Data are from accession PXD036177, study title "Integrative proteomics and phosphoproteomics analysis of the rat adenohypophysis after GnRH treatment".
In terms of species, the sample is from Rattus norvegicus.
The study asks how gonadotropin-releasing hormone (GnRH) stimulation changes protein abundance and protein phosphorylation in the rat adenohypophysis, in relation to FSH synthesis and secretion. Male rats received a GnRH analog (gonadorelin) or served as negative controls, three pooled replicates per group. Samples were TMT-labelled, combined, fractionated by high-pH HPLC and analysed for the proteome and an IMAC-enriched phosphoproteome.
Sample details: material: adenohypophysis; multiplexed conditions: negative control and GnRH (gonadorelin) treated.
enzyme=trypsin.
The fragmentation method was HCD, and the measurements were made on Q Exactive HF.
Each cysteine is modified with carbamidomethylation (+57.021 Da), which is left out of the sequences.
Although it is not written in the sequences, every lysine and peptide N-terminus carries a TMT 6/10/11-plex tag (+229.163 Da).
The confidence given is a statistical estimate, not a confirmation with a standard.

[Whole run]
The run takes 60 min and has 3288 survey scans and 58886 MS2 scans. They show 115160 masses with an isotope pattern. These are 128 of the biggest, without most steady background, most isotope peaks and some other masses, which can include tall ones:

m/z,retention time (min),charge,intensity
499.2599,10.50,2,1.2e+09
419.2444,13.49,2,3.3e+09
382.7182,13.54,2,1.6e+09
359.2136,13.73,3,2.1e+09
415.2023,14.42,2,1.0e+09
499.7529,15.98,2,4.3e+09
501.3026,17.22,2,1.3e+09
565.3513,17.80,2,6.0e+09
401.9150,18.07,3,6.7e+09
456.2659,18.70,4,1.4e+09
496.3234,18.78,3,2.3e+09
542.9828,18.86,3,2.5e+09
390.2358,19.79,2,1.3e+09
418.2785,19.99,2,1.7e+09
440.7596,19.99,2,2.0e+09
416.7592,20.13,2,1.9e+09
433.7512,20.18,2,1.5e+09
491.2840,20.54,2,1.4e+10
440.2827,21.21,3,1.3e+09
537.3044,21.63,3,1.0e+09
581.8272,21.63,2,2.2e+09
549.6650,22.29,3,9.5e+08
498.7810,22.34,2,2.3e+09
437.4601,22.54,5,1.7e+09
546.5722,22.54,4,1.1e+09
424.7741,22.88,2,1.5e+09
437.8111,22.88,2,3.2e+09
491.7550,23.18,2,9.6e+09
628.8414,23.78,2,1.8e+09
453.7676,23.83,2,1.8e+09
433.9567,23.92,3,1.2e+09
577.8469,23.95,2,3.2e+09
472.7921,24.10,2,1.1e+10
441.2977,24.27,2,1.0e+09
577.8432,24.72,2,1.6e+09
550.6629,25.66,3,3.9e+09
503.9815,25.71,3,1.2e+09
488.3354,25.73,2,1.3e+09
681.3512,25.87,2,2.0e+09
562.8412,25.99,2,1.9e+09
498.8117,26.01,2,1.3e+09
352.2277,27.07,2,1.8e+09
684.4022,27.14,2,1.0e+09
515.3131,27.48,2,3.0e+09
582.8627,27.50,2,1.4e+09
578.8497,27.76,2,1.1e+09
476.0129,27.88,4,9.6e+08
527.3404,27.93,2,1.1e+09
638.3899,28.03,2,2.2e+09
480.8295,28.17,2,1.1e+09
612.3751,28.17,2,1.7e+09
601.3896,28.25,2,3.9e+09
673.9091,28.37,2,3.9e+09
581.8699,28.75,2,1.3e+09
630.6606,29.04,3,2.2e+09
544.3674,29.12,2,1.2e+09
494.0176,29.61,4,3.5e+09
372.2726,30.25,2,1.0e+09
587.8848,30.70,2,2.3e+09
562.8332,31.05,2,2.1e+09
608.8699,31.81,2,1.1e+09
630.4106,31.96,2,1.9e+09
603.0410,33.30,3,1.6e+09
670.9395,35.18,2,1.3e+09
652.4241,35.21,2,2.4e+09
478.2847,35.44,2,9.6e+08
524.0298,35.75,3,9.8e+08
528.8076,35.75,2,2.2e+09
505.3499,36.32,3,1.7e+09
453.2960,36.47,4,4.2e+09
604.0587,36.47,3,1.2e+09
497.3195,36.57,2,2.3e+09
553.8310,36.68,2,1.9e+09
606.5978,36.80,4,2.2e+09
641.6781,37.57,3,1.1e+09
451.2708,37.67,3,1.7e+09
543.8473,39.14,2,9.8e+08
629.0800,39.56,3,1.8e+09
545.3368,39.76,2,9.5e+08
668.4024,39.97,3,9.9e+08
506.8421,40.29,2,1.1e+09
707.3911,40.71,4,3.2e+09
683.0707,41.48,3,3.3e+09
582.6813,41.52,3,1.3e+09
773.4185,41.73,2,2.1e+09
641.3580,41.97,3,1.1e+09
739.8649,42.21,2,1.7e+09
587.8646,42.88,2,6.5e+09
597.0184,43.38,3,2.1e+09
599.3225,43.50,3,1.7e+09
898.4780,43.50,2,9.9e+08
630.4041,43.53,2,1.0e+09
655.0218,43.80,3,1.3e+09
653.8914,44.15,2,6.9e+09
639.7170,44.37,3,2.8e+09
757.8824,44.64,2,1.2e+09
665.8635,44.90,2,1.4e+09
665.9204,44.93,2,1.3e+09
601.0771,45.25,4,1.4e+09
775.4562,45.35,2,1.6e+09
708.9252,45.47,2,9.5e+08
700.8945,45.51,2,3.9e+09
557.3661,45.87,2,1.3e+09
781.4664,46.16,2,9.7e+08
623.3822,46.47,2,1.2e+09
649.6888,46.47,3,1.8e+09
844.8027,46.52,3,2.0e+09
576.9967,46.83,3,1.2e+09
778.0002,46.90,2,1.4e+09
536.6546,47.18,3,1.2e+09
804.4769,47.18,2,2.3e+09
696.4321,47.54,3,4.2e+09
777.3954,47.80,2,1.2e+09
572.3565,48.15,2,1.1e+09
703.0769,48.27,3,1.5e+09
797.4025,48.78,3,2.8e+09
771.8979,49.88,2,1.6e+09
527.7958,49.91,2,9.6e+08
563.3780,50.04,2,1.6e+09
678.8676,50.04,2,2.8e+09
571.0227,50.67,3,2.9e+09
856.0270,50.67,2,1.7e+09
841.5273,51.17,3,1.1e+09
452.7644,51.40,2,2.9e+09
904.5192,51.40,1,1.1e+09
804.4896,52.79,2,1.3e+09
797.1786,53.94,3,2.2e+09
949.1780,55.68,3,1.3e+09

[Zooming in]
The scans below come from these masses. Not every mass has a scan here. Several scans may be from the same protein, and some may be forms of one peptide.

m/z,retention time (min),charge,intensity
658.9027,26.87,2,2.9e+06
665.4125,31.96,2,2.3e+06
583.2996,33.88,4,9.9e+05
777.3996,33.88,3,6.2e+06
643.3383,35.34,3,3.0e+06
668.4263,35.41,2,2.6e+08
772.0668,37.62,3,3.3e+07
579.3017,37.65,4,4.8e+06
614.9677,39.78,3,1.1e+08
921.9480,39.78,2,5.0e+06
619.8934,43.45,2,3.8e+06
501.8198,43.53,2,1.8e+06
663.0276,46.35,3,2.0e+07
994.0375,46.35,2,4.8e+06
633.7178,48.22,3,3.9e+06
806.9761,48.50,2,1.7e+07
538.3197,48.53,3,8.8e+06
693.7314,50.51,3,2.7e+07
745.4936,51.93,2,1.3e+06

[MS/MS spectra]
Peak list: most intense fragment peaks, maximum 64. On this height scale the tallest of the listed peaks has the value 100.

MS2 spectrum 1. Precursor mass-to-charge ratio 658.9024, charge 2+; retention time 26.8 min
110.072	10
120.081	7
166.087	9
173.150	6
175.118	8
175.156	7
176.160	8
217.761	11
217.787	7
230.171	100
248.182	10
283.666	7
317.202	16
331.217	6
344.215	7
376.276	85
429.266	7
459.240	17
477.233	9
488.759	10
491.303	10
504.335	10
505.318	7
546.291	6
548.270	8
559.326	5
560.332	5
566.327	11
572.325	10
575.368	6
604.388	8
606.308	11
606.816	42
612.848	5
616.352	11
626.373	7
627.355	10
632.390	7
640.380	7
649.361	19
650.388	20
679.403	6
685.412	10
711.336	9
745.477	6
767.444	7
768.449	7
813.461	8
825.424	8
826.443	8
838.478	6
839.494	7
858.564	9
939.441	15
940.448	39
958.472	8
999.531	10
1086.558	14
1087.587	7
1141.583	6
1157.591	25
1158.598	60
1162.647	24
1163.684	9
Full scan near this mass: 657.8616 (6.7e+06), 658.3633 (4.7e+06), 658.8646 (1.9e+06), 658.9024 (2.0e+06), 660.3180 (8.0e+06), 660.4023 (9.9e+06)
Peak identities: 230.171 (whole tag), 344.215 (b1), 376.276 (y1), 459.240 (b2), 504.335 (y2), 572.325 (b3), 632.390 (y3), 650.388 (parent-17^2+), 685.412 (b4), 745.477 (y4), 813.461 (b5), 858.564 (y5)
Proposed peptide: NN[Deamidated]LIQQK
Confidence: 0.98
Protein: Muscleblind-like protein 1 (Mbnl1, A0A8I6B1J2) (or a close relative)

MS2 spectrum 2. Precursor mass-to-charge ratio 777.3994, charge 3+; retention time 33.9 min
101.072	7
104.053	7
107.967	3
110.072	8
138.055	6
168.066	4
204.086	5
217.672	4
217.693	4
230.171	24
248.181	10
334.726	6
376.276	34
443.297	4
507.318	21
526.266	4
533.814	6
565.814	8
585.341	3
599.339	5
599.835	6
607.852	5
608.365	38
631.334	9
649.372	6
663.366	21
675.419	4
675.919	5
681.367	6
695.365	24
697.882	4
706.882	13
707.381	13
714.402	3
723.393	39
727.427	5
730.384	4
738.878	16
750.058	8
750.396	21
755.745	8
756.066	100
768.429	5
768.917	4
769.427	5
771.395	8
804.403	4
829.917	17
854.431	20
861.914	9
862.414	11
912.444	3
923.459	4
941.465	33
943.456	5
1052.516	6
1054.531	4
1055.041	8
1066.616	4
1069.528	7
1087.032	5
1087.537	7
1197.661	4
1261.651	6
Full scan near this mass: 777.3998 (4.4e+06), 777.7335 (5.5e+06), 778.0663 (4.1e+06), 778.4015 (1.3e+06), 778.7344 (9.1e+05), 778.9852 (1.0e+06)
Peak identities: 101.072 (imm(Q)), 104.053 (imm(M)), 230.171 (whole tag), 376.276 (y1), 443.297 (b2), 507.318 (y2), 526.266 (y7-18^2+), 565.814 (b9^2+), 608.365 (y3), 631.334 (b10^2+), 695.365 (b11^2+), 723.393 (y4), 738.878 (b12^2+), 756.066 (parent-64^3+), 769.427 (b5-17), 771.395 (parent-18^3+), 804.403 (b13^2+), 854.431 (y5), 861.914 (b14^2+), 862.414 (b14^2+ M+1), 912.444 (b15^2+), 923.459 (y6-18), 941.465 (y6), 1066.616 (b9-64), 1069.528 (y7), 1197.661 (b10-64), 1261.651 (b10)
Proposed peptide: GRPM[Oxidation]VISSGMQSMDTMK
Confidence: 0.99
Protein: N-acetylneuraminate-9-phosphate synthase (Nans, A0A8I6GKW3)

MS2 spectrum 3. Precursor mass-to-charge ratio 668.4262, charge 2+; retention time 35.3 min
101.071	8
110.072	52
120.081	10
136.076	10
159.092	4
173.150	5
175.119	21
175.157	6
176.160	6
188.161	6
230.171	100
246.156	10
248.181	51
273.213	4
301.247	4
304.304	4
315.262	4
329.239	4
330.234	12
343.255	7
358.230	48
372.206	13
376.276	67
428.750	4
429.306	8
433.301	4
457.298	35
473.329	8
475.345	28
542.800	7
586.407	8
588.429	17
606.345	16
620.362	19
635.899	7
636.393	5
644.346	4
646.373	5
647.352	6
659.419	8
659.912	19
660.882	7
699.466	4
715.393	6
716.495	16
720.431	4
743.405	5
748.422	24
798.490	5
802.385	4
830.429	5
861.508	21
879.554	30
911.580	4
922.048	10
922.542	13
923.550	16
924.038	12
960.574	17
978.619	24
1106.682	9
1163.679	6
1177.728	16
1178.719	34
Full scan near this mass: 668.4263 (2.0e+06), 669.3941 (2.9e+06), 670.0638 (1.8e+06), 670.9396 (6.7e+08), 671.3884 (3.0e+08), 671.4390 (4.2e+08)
Peak identities: 101.071 (imm(Q)), 136.076 (imm(Y)), 230.171 (whole tag), 330.234 (a1), 358.230 (b1), 376.276 (y1), 429.306 (a2), 457.298 (b2), 475.345 (y2), 588.429 (y3), 620.362 (b3), 659.419 (parent-18^2+), 659.912 (parent-17^2+), 699.466 (y4-17), 716.495 (y4), 720.431 (a4), 748.422 (b4), 861.508 (b5), 879.554 (y5), 960.574 (b6), 978.619 (y6)
Proposed peptide: QVYQIVK
Confidence: 0.99
Protein: N-acetylneuraminate-9-phosphate synthase (Nans, A0A8I6GKW3)

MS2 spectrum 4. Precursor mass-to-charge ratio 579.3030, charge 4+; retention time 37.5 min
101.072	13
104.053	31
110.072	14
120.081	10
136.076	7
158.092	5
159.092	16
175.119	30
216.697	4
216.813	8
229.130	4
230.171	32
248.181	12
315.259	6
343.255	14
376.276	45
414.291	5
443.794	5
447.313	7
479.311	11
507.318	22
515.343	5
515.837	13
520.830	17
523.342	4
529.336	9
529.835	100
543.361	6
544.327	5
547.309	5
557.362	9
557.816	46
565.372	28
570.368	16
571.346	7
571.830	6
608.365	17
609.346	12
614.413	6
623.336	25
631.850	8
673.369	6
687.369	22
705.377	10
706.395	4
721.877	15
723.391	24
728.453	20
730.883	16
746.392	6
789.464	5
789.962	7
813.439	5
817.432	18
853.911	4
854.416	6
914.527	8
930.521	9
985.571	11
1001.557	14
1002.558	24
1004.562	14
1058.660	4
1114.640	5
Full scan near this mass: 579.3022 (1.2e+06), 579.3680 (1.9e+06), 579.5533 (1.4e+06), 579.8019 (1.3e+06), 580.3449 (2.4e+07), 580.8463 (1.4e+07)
Compared with scan 2, the neutral mass is about 15.99 Da lighter. The peaks in common include that scan's y1, y2, y3 and y4. Moved by the same mass, divided by the ion's charge: that scan's b9^2+ to 557.816, b10^2+ to 623.336, b11^2+ to 687.369, b12^2+ to 730.883, b14^2+ to 853.911.
Peak identities: 101.072 (imm(Q)), 104.053 (imm(M)), 230.171 (whole tag), 376.276 (y1), 507.318 (y2), 557.816 (b9^2+), 608.365 (y3), 623.336 (b10^2+), 687.369 (b11^2+), 705.377 (y4-18), 721.877 (b12-18^2+), 723.391 (y4), 730.883 (b12^2+), 853.911 (b14^2+), 854.416 (b14^2+ M+1)
Proposed peptide: GRPMVISSGMQSMDTMK
Confidence: 0.99
Protein: N-acetylneuraminate-9-phosphate synthase (Nans, A0A8I6GKW3)

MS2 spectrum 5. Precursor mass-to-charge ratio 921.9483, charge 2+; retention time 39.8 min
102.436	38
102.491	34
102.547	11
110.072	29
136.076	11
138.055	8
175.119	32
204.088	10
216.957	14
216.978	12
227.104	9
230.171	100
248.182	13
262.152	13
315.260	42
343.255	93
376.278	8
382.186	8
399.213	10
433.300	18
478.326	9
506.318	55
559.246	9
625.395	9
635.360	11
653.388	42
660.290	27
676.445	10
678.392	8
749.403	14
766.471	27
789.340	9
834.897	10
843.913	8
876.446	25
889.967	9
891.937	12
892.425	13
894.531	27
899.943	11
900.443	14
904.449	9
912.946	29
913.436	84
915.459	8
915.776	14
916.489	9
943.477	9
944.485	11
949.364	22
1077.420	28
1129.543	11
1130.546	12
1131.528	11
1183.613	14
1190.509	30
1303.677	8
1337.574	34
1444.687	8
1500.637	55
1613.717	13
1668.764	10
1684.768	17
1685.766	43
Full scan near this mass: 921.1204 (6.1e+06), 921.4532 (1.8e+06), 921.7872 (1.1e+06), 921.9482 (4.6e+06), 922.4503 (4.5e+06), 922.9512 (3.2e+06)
Peak identities: 110.072 (imm(H)), 136.076 (imm(Y)), 175.119 (y1), 230.171 (whole tag), 262.152 (y2), 315.260 (a1), 343.255 (b1), 382.186 (y3-17), 399.213 (y3), 478.326 (a2), 506.318 (b2), 559.246 (y4), 625.395 (a3), 653.388 (b3), 660.290 (y5), 766.471 (b4), 789.340 (y6), 834.897 (b11^2+), 894.531 (b5), 912.946 (parent-18^2+), 913.436 (parent-17^2+), 949.364 (y7), 1077.420 (y8), 1183.613 (b7), 1190.509 (y9), 1337.574 (y10), 1444.687 (b9), 1500.637 (y11), 1668.764 (b11)
Proposed peptide: LYFLQCETCHSR
Confidence: 0.99
Protein: Eukaryotic translation initiation factor 2 subunit 2 (Eif2s2, A6KI11)

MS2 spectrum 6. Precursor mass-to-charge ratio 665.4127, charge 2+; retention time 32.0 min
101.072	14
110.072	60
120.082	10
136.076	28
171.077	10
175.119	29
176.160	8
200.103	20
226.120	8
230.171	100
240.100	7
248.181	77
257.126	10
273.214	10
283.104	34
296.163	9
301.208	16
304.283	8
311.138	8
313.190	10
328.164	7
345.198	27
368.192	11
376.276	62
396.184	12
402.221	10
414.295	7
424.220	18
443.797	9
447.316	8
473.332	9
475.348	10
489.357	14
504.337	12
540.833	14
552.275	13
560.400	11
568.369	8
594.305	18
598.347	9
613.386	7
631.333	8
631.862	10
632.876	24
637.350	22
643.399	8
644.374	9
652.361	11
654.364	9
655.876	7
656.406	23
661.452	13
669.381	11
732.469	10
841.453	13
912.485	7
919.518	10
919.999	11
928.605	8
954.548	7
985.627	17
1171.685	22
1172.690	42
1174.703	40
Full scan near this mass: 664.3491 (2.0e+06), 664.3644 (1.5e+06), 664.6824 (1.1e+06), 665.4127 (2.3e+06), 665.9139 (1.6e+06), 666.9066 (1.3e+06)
Peak identities: 230.171 (whole tag), 345.198 (b1), 376.276 (y1), 402.221 (b2), 489.357 (y2), 560.400 (y3), 598.347 (b4), 656.406 (parent-18^2+), 661.452 (y4), 669.381 (b5), 732.469 (y5), 841.453 (b7), 928.605 (y7), 954.548 (b8), 985.627 (y8)
Proposed peptide: DGPVATALK
Confidence: 0.99
Protein: Histone deacetylase 4 (Hdac4, Q99P99)

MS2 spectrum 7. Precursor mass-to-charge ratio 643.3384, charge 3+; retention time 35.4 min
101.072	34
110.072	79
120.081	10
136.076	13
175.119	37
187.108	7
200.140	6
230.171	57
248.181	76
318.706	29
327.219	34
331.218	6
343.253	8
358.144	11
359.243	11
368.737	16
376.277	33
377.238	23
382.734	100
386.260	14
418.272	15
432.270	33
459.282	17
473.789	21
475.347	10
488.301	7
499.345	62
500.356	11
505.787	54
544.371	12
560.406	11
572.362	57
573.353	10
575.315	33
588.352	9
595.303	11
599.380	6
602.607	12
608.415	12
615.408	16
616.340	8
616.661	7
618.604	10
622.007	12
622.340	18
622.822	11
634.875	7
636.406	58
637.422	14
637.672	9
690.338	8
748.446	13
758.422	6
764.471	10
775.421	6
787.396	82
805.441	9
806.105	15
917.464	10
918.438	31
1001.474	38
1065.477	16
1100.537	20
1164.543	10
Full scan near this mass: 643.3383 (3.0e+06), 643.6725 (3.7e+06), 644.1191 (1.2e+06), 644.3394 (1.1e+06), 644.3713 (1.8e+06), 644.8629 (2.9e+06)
Peak identities: 101.072 (imm(Q)), 110.072 (imm(H)), 175.119 (y1), 230.171 (whole tag), 318.706 (b4^2+), 359.243 (y3), 382.734 (b5^2+), 386.260 (b2), 432.270 (b6^2+), 499.345 (b3), 505.787 (b7^2+), 575.315 (y5), 622.007 (parent-64^3+), 622.340 (parent-64^3+ M+1), 636.406 (b4), 690.338 (y6), 764.471 (b5), 787.396 (y7), 918.438 (y8), 1001.474 (y9-64), 1065.477 (y9), 1100.537 (y10-64), 1164.543 (y10)
Proposed peptide: GVLHQVM[Oxidation]MPDSEALR
Confidence: 0.99
Protein: DnaJ homolog subfamily C member 11 (Dnajc11, A6IUF7)

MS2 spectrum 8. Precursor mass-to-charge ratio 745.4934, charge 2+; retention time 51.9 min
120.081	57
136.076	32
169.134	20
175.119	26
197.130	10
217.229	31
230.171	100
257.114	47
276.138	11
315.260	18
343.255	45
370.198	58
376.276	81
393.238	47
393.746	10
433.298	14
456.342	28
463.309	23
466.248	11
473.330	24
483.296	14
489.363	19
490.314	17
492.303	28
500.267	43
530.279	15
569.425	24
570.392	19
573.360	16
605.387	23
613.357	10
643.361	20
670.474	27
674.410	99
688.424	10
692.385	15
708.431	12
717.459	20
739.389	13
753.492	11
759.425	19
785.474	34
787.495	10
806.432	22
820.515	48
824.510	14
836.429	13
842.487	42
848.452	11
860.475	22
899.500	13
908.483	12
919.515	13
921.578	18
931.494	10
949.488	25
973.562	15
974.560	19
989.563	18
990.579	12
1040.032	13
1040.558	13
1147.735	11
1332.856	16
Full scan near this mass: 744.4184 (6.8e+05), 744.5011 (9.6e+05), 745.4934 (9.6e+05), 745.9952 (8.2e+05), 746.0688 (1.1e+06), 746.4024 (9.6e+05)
Peak identities: 120.081 (imm(F)), 230.171 (whole tag), 315.260 (a1), 343.255 (b1), 376.276 (y1), 456.342 (b2), 489.363 (y2), 569.425 (b3), 670.474 (b4), 820.515 (y5), 921.578 (y6), 1147.735 (y8)
Proposed peptide: LLLTPSFLK
Confidence: 0.99
Protein: Derlin (Derl3, A0A8I6A2D0)

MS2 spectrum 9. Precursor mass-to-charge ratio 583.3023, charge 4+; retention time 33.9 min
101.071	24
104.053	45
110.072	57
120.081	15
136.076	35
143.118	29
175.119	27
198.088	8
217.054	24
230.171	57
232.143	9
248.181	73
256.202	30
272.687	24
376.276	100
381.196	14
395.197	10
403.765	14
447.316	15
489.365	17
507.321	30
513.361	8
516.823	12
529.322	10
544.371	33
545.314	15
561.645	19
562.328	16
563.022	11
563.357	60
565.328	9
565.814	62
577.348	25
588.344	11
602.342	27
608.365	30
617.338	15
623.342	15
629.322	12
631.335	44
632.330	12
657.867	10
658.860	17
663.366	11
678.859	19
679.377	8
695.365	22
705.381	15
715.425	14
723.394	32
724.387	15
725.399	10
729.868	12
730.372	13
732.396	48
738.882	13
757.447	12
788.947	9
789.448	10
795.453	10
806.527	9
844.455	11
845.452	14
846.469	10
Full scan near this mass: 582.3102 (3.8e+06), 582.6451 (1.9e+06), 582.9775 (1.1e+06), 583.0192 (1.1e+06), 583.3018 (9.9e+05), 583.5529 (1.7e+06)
The same neutral mass as scan 2, in a different charge state and at about the same time. Recurring here: that scan's b9^2+, b10^2+, b11^2+, b12^2+, y1, y2, y3 and y4.
Peak identities: 101.071 (imm(Q)), 104.053 (imm(M)), 230.171 (whole tag), 376.276 (y1), 507.321 (y2), 565.814 (b9^2+), 608.365 (y3), 631.335 (b10^2+), 695.365 (b11^2+), 705.381 (y4-18), 723.394 (y4), 730.372 (b12-17^2+), 738.882 (b12^2+)
Proposed peptide: GRPM[Oxidation]VISSGMQSMDTMK
Confidence: 0.95
Protein: N-acetylneuraminate-9-phosphate synthase (Nans, A0A8I6GKW3)

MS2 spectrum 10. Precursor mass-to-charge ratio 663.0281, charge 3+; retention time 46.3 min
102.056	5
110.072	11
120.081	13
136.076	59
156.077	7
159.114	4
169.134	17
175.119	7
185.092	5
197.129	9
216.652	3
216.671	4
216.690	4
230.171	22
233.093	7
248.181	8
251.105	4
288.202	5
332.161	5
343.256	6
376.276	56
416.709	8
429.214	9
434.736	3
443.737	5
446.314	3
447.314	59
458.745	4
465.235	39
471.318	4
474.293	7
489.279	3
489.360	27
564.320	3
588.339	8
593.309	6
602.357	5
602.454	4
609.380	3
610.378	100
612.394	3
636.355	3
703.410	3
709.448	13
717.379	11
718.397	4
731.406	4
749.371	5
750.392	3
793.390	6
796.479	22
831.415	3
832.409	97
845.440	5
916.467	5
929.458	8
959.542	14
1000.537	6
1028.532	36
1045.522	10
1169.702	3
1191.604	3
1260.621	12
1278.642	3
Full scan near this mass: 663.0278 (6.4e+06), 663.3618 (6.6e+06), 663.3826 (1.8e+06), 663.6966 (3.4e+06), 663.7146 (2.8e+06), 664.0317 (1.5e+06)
Peak identities: 102.056 (imm(E)), 136.076 (imm(Y)), 169.134 (internal PV-28), 197.129 (internal PV), 230.171 (whole tag), 233.093 (internal YS-18), 251.105 (internal YS), 343.256 (b1), 376.276 (y1), 447.314 (y2), 474.293 (b2), 588.339 (b3), 610.378 (y3), 709.448 (y4), 717.379 (b4), 796.479 (y5), 832.409 (b5), 929.458 (b6), 959.542 (y6), 1000.537 (a7), 1028.532 (b7), 1191.604 (b8), 1260.621 (b9-18)
Proposed peptide: LMNEDPVYSVYAK
Confidence: 0.99
Protein: RCG55706 (Stam, A0A0G2K9W6)

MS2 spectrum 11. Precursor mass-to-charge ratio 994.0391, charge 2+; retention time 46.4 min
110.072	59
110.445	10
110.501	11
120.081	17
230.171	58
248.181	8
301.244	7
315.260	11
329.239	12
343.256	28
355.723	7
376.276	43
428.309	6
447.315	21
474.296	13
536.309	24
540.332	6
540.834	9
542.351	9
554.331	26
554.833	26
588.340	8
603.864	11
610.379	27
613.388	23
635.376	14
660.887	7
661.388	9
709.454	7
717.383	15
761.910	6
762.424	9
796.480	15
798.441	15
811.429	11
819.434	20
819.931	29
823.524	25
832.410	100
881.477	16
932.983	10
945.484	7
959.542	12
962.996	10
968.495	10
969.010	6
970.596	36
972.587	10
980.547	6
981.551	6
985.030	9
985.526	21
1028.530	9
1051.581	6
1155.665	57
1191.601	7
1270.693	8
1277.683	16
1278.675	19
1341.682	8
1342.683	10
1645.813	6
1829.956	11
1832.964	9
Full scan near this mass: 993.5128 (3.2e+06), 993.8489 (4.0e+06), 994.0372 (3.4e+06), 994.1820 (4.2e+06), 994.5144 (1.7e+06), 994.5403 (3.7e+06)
Same neutral mass as scan 10, at another charge and at about the same time. Recurring here: that scan's b7, b8, y1, y2, y3, y4, y5 and y6.
Peak identities: 230.171 (whole tag), 315.260 (a1), 343.256 (b1), 376.276 (y1), 447.315 (y2), 474.296 (b2), 588.340 (b3), 610.379 (y3), 709.454 (y4), 717.383 (b4), 796.480 (y5), 832.410 (b5), 959.542 (y6), 985.030 (parent-18^2+), 985.526 (parent-17^2+), 1028.530 (b7), 1155.665 (y8), 1191.601 (b8), 1270.693 (y9)
Proposed peptide: LMNEDPVYSVYAK
Confidence: 0.99
Protein: RCG55706 (Stam, A0A0G2K9W6)
Probably co-isolated: VVNAPIFHVNSDDPEAVM[Oxidation]YVCK/3 at m/z 993.51, with 428.309 (b2), 536.309 (y2), 542.351 (b3), 613.388 (b4), 635.376 (y3), 798.441 (y4), 823.524 (b6), 970.596 (b7), 1341.682 (y9)

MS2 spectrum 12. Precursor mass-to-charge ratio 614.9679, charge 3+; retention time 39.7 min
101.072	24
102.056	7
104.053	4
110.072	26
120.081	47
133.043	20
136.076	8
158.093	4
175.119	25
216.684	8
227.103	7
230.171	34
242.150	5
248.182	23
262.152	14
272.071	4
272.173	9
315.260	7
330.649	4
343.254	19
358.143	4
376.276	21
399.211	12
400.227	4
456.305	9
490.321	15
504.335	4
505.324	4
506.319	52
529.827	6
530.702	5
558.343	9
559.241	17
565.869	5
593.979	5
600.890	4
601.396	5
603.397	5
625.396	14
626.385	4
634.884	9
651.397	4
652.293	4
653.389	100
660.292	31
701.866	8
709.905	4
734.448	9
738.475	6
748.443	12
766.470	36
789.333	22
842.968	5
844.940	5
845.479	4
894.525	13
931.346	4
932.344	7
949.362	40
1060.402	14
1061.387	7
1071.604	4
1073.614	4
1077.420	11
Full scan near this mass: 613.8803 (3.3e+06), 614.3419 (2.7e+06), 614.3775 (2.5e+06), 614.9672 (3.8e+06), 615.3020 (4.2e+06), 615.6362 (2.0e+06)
Same neutral mass as scan 5, in a different charge state and at about the same time. Recurring here: scan 5's y1, y2, y3, y4, y5, y6, y7 and y8.
Peak identities: 101.072 (imm(Q)), 102.056 (imm(E)), 110.072 (imm(H)), 120.081 (imm(F)), 133.043 (imm(C(cam))), 136.076 (imm(Y)), 158.093 (y1-17), 175.119 (y1), 230.171 (whole tag), 242.150 (internal LQ), 262.152 (y2), 315.260 (a1), 330.649 (y5^2+), 343.254 (b1), 399.211 (y3), 506.319 (b2), 530.702 (y8-17^2+), 559.241 (y4), 625.396 (a3), 653.389 (b3), 660.292 (y5), 738.475 (a4), 766.470 (b4), 789.333 (y6), 894.525 (b5), 931.346 (y7-18), 932.344 (y7-17), 949.362 (y7), 1060.402 (y8-17), 1077.420 (y8)
Proposed peptide: LYFLQCETCHSR
Confidence: 0.99
Protein: Eukaryotic translation initiation factor 2 subunit 2 (Eif2s2, A6KI11)

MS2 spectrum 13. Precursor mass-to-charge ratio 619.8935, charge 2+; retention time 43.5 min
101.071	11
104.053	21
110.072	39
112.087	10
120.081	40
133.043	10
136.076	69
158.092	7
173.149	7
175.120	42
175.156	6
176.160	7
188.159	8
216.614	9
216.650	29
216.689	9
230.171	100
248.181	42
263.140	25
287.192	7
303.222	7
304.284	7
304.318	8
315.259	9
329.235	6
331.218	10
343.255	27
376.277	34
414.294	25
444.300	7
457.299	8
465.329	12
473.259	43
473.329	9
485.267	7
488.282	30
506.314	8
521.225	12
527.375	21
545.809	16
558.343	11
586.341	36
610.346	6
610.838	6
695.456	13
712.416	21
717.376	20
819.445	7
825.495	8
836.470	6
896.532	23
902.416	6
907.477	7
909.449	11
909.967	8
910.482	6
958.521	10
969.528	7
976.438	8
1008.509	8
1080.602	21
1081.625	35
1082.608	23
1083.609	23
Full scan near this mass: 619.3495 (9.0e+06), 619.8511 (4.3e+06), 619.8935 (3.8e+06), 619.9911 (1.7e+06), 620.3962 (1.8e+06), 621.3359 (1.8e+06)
Peak identities: 101.071 (imm(Q)), 112.087 (imm(R-17)), 158.092 (y1-17), 175.120 (y1), 230.171 (whole tag), 315.259 (a1), 343.255 (b1), 414.294 (b2), 527.375 (b3), 695.456 (b5), 712.416 (y6), 825.495 (y7), 896.532 (y8)
Proposed peptide: LALPALQQR
Confidence: 0.99
Protein: Histone deacetylase 4 (Hdac4, Q99P99)

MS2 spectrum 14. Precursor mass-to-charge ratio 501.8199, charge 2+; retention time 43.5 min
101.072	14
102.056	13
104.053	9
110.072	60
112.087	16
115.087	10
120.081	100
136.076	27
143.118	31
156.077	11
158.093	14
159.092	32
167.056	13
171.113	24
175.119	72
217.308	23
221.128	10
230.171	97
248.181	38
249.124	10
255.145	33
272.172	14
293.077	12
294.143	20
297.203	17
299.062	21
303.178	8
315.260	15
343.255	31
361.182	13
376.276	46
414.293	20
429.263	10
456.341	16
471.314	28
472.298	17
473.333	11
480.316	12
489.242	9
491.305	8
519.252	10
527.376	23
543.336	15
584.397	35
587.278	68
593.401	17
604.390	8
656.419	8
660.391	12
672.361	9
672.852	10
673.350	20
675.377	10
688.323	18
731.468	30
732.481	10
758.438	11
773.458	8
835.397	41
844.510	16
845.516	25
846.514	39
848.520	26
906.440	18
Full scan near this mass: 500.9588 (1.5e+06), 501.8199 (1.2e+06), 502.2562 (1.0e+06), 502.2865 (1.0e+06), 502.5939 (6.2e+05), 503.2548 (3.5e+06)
Peak identities: 112.087 (imm(R-17)), 120.081 (imm(F)), 158.093 (y1-17), 175.119 (y1), 230.171 (whole tag), 255.145 (y2-17), 272.172 (y2), 414.293 (b2), 471.314 (b3), 584.397 (b4), 731.468 (b5)
Proposed peptide: ALGLFPR
Confidence: 0.80
Alternative assignments: LAGLFPR (prob. 0.10)
These differ by one swap of neighbours.
Protein: Adhesion G protein-coupled receptor E5 (Adgre5, A0ABK0LY89), if the peptide is right

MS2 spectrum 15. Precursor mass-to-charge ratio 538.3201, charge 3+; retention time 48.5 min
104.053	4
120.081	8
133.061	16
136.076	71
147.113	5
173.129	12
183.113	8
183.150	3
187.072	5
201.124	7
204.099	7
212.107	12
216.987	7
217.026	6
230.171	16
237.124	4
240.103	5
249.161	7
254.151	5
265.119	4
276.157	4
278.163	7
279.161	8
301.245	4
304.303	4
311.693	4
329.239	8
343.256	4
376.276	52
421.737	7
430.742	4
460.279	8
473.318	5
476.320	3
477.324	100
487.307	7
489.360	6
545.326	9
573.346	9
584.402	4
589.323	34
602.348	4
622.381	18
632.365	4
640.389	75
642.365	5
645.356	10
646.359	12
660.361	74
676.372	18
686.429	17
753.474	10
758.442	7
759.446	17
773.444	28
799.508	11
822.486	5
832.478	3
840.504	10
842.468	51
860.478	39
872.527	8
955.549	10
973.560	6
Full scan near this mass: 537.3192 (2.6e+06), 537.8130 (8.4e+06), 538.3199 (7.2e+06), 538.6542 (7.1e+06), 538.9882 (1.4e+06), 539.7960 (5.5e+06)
Peak identities: 104.053 (imm(M)), 136.076 (imm(Y)), 173.129 (internal LS-28), 183.113 (internal LS-18), 201.124 (internal LS), 230.171 (whole tag), 237.124 (internal YT-28), 265.119 (internal YT), 301.245 (a1), 311.693 (y3-18^2+), 329.239 (b1), 376.276 (y1), 460.279 (b2), 477.324 (y2), 589.323 (b3), 622.381 (y3-18), 632.365 (a4), 640.389 (y3), 660.361 (b4), 753.474 (y4), 773.444 (b5), 832.478 (a6), 840.504 (y5), 842.468 (b6-18), 860.478 (b6), 955.549 (b7-18), 973.560 (b7)
Proposed peptide: VMEALSLYTK
Confidence: 0.99
Protein: RCG55706 (Stam, A0A0G2K9W6)

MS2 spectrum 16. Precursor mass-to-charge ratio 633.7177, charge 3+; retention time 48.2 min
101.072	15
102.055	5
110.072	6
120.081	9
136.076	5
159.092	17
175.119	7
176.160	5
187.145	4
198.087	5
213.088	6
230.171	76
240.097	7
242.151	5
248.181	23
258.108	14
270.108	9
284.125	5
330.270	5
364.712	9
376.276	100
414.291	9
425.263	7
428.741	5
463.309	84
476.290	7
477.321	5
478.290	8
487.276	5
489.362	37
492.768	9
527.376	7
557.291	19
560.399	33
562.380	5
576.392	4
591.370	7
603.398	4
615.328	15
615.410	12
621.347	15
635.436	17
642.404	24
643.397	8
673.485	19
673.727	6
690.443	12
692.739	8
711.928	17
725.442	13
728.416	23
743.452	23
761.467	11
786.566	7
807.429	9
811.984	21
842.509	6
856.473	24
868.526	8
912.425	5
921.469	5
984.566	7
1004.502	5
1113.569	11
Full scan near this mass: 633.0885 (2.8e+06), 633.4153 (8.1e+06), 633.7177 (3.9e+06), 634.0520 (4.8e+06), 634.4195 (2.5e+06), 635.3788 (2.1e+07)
Peak identities: 101.072 (imm(Q)), 102.055 (imm(E)), 230.171 (whole tag), 376.276 (y1), 487.276 (b2), 489.362 (y2), 560.399 (y3), 615.328 (b3), 673.485 (y4), 728.416 (b4), 786.566 (y5), 856.473 (b5), 1113.569 (b7)
Proposed peptide: EQQLQQELLALK
Confidence: 0.99
Protein: Histone deacetylase 4 (Hdac4, Q99P99)

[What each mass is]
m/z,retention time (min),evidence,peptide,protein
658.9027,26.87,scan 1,NN[Deamidated]LIQQK,Mbnl1 (or a close relative)
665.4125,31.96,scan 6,DGPVATALK,Hdac4
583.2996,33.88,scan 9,GRPM[Oxidation]VISSGMQSMDTMK,Nans
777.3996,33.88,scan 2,GRPM[Oxidation]VISSGMQSMDTMK,Nans
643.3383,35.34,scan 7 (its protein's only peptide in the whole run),GVLHQVM[Oxidation]MPDSEALR,Dnajc11 (rests on one peptide)
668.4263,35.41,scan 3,QVYQIVK,Nans
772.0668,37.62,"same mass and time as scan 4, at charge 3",GRPMVISSGMQSMDTMK,Nans
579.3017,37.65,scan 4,GRPMVISSGMQSMDTMK,Nans
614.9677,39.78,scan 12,LYFLQCETCHSR,Eif2s2
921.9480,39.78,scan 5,LYFLQCETCHSR,Eif2s2
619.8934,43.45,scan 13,LALPALQQR,Hdac4
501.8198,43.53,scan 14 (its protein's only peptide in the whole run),ALGLFPR (uncertain),"Adgre5, if the peptide is right (rests on one peptide)"
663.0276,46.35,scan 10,LMNEDPVYSVYAK,Stam
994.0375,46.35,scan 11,LMNEDPVYSVYAK,Stam
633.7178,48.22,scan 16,EQQLQQELLALK,Hdac4
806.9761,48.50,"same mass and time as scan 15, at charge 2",VMEALSLYTK,Stam
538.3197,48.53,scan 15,VMEALSLYTK,Stam
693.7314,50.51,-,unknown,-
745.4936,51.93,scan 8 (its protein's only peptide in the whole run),LLLTPSFLK,Derl3 (rests on one peptide)

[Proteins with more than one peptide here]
- Scans 2, 3, 4 and 9: 2 peptides of N-acetylneuraminate-9-phosphate synthase (Nans, A0A8I6GKW3). These scans cover residues 150-173 of its 363 residues.
- Scans 6, 13 and 16: 3 peptides of Histone deacetylase 4 (Hdac4, Q99P99). These scans cover residues 67-78, 272-280 and 375-383 of its 1077 residues.
- Scans 10, 11 and 15: 2 peptides of RCG55706 (Stam, A0A0G2K9W6). These scans cover residues 366-388 of its 547 residues.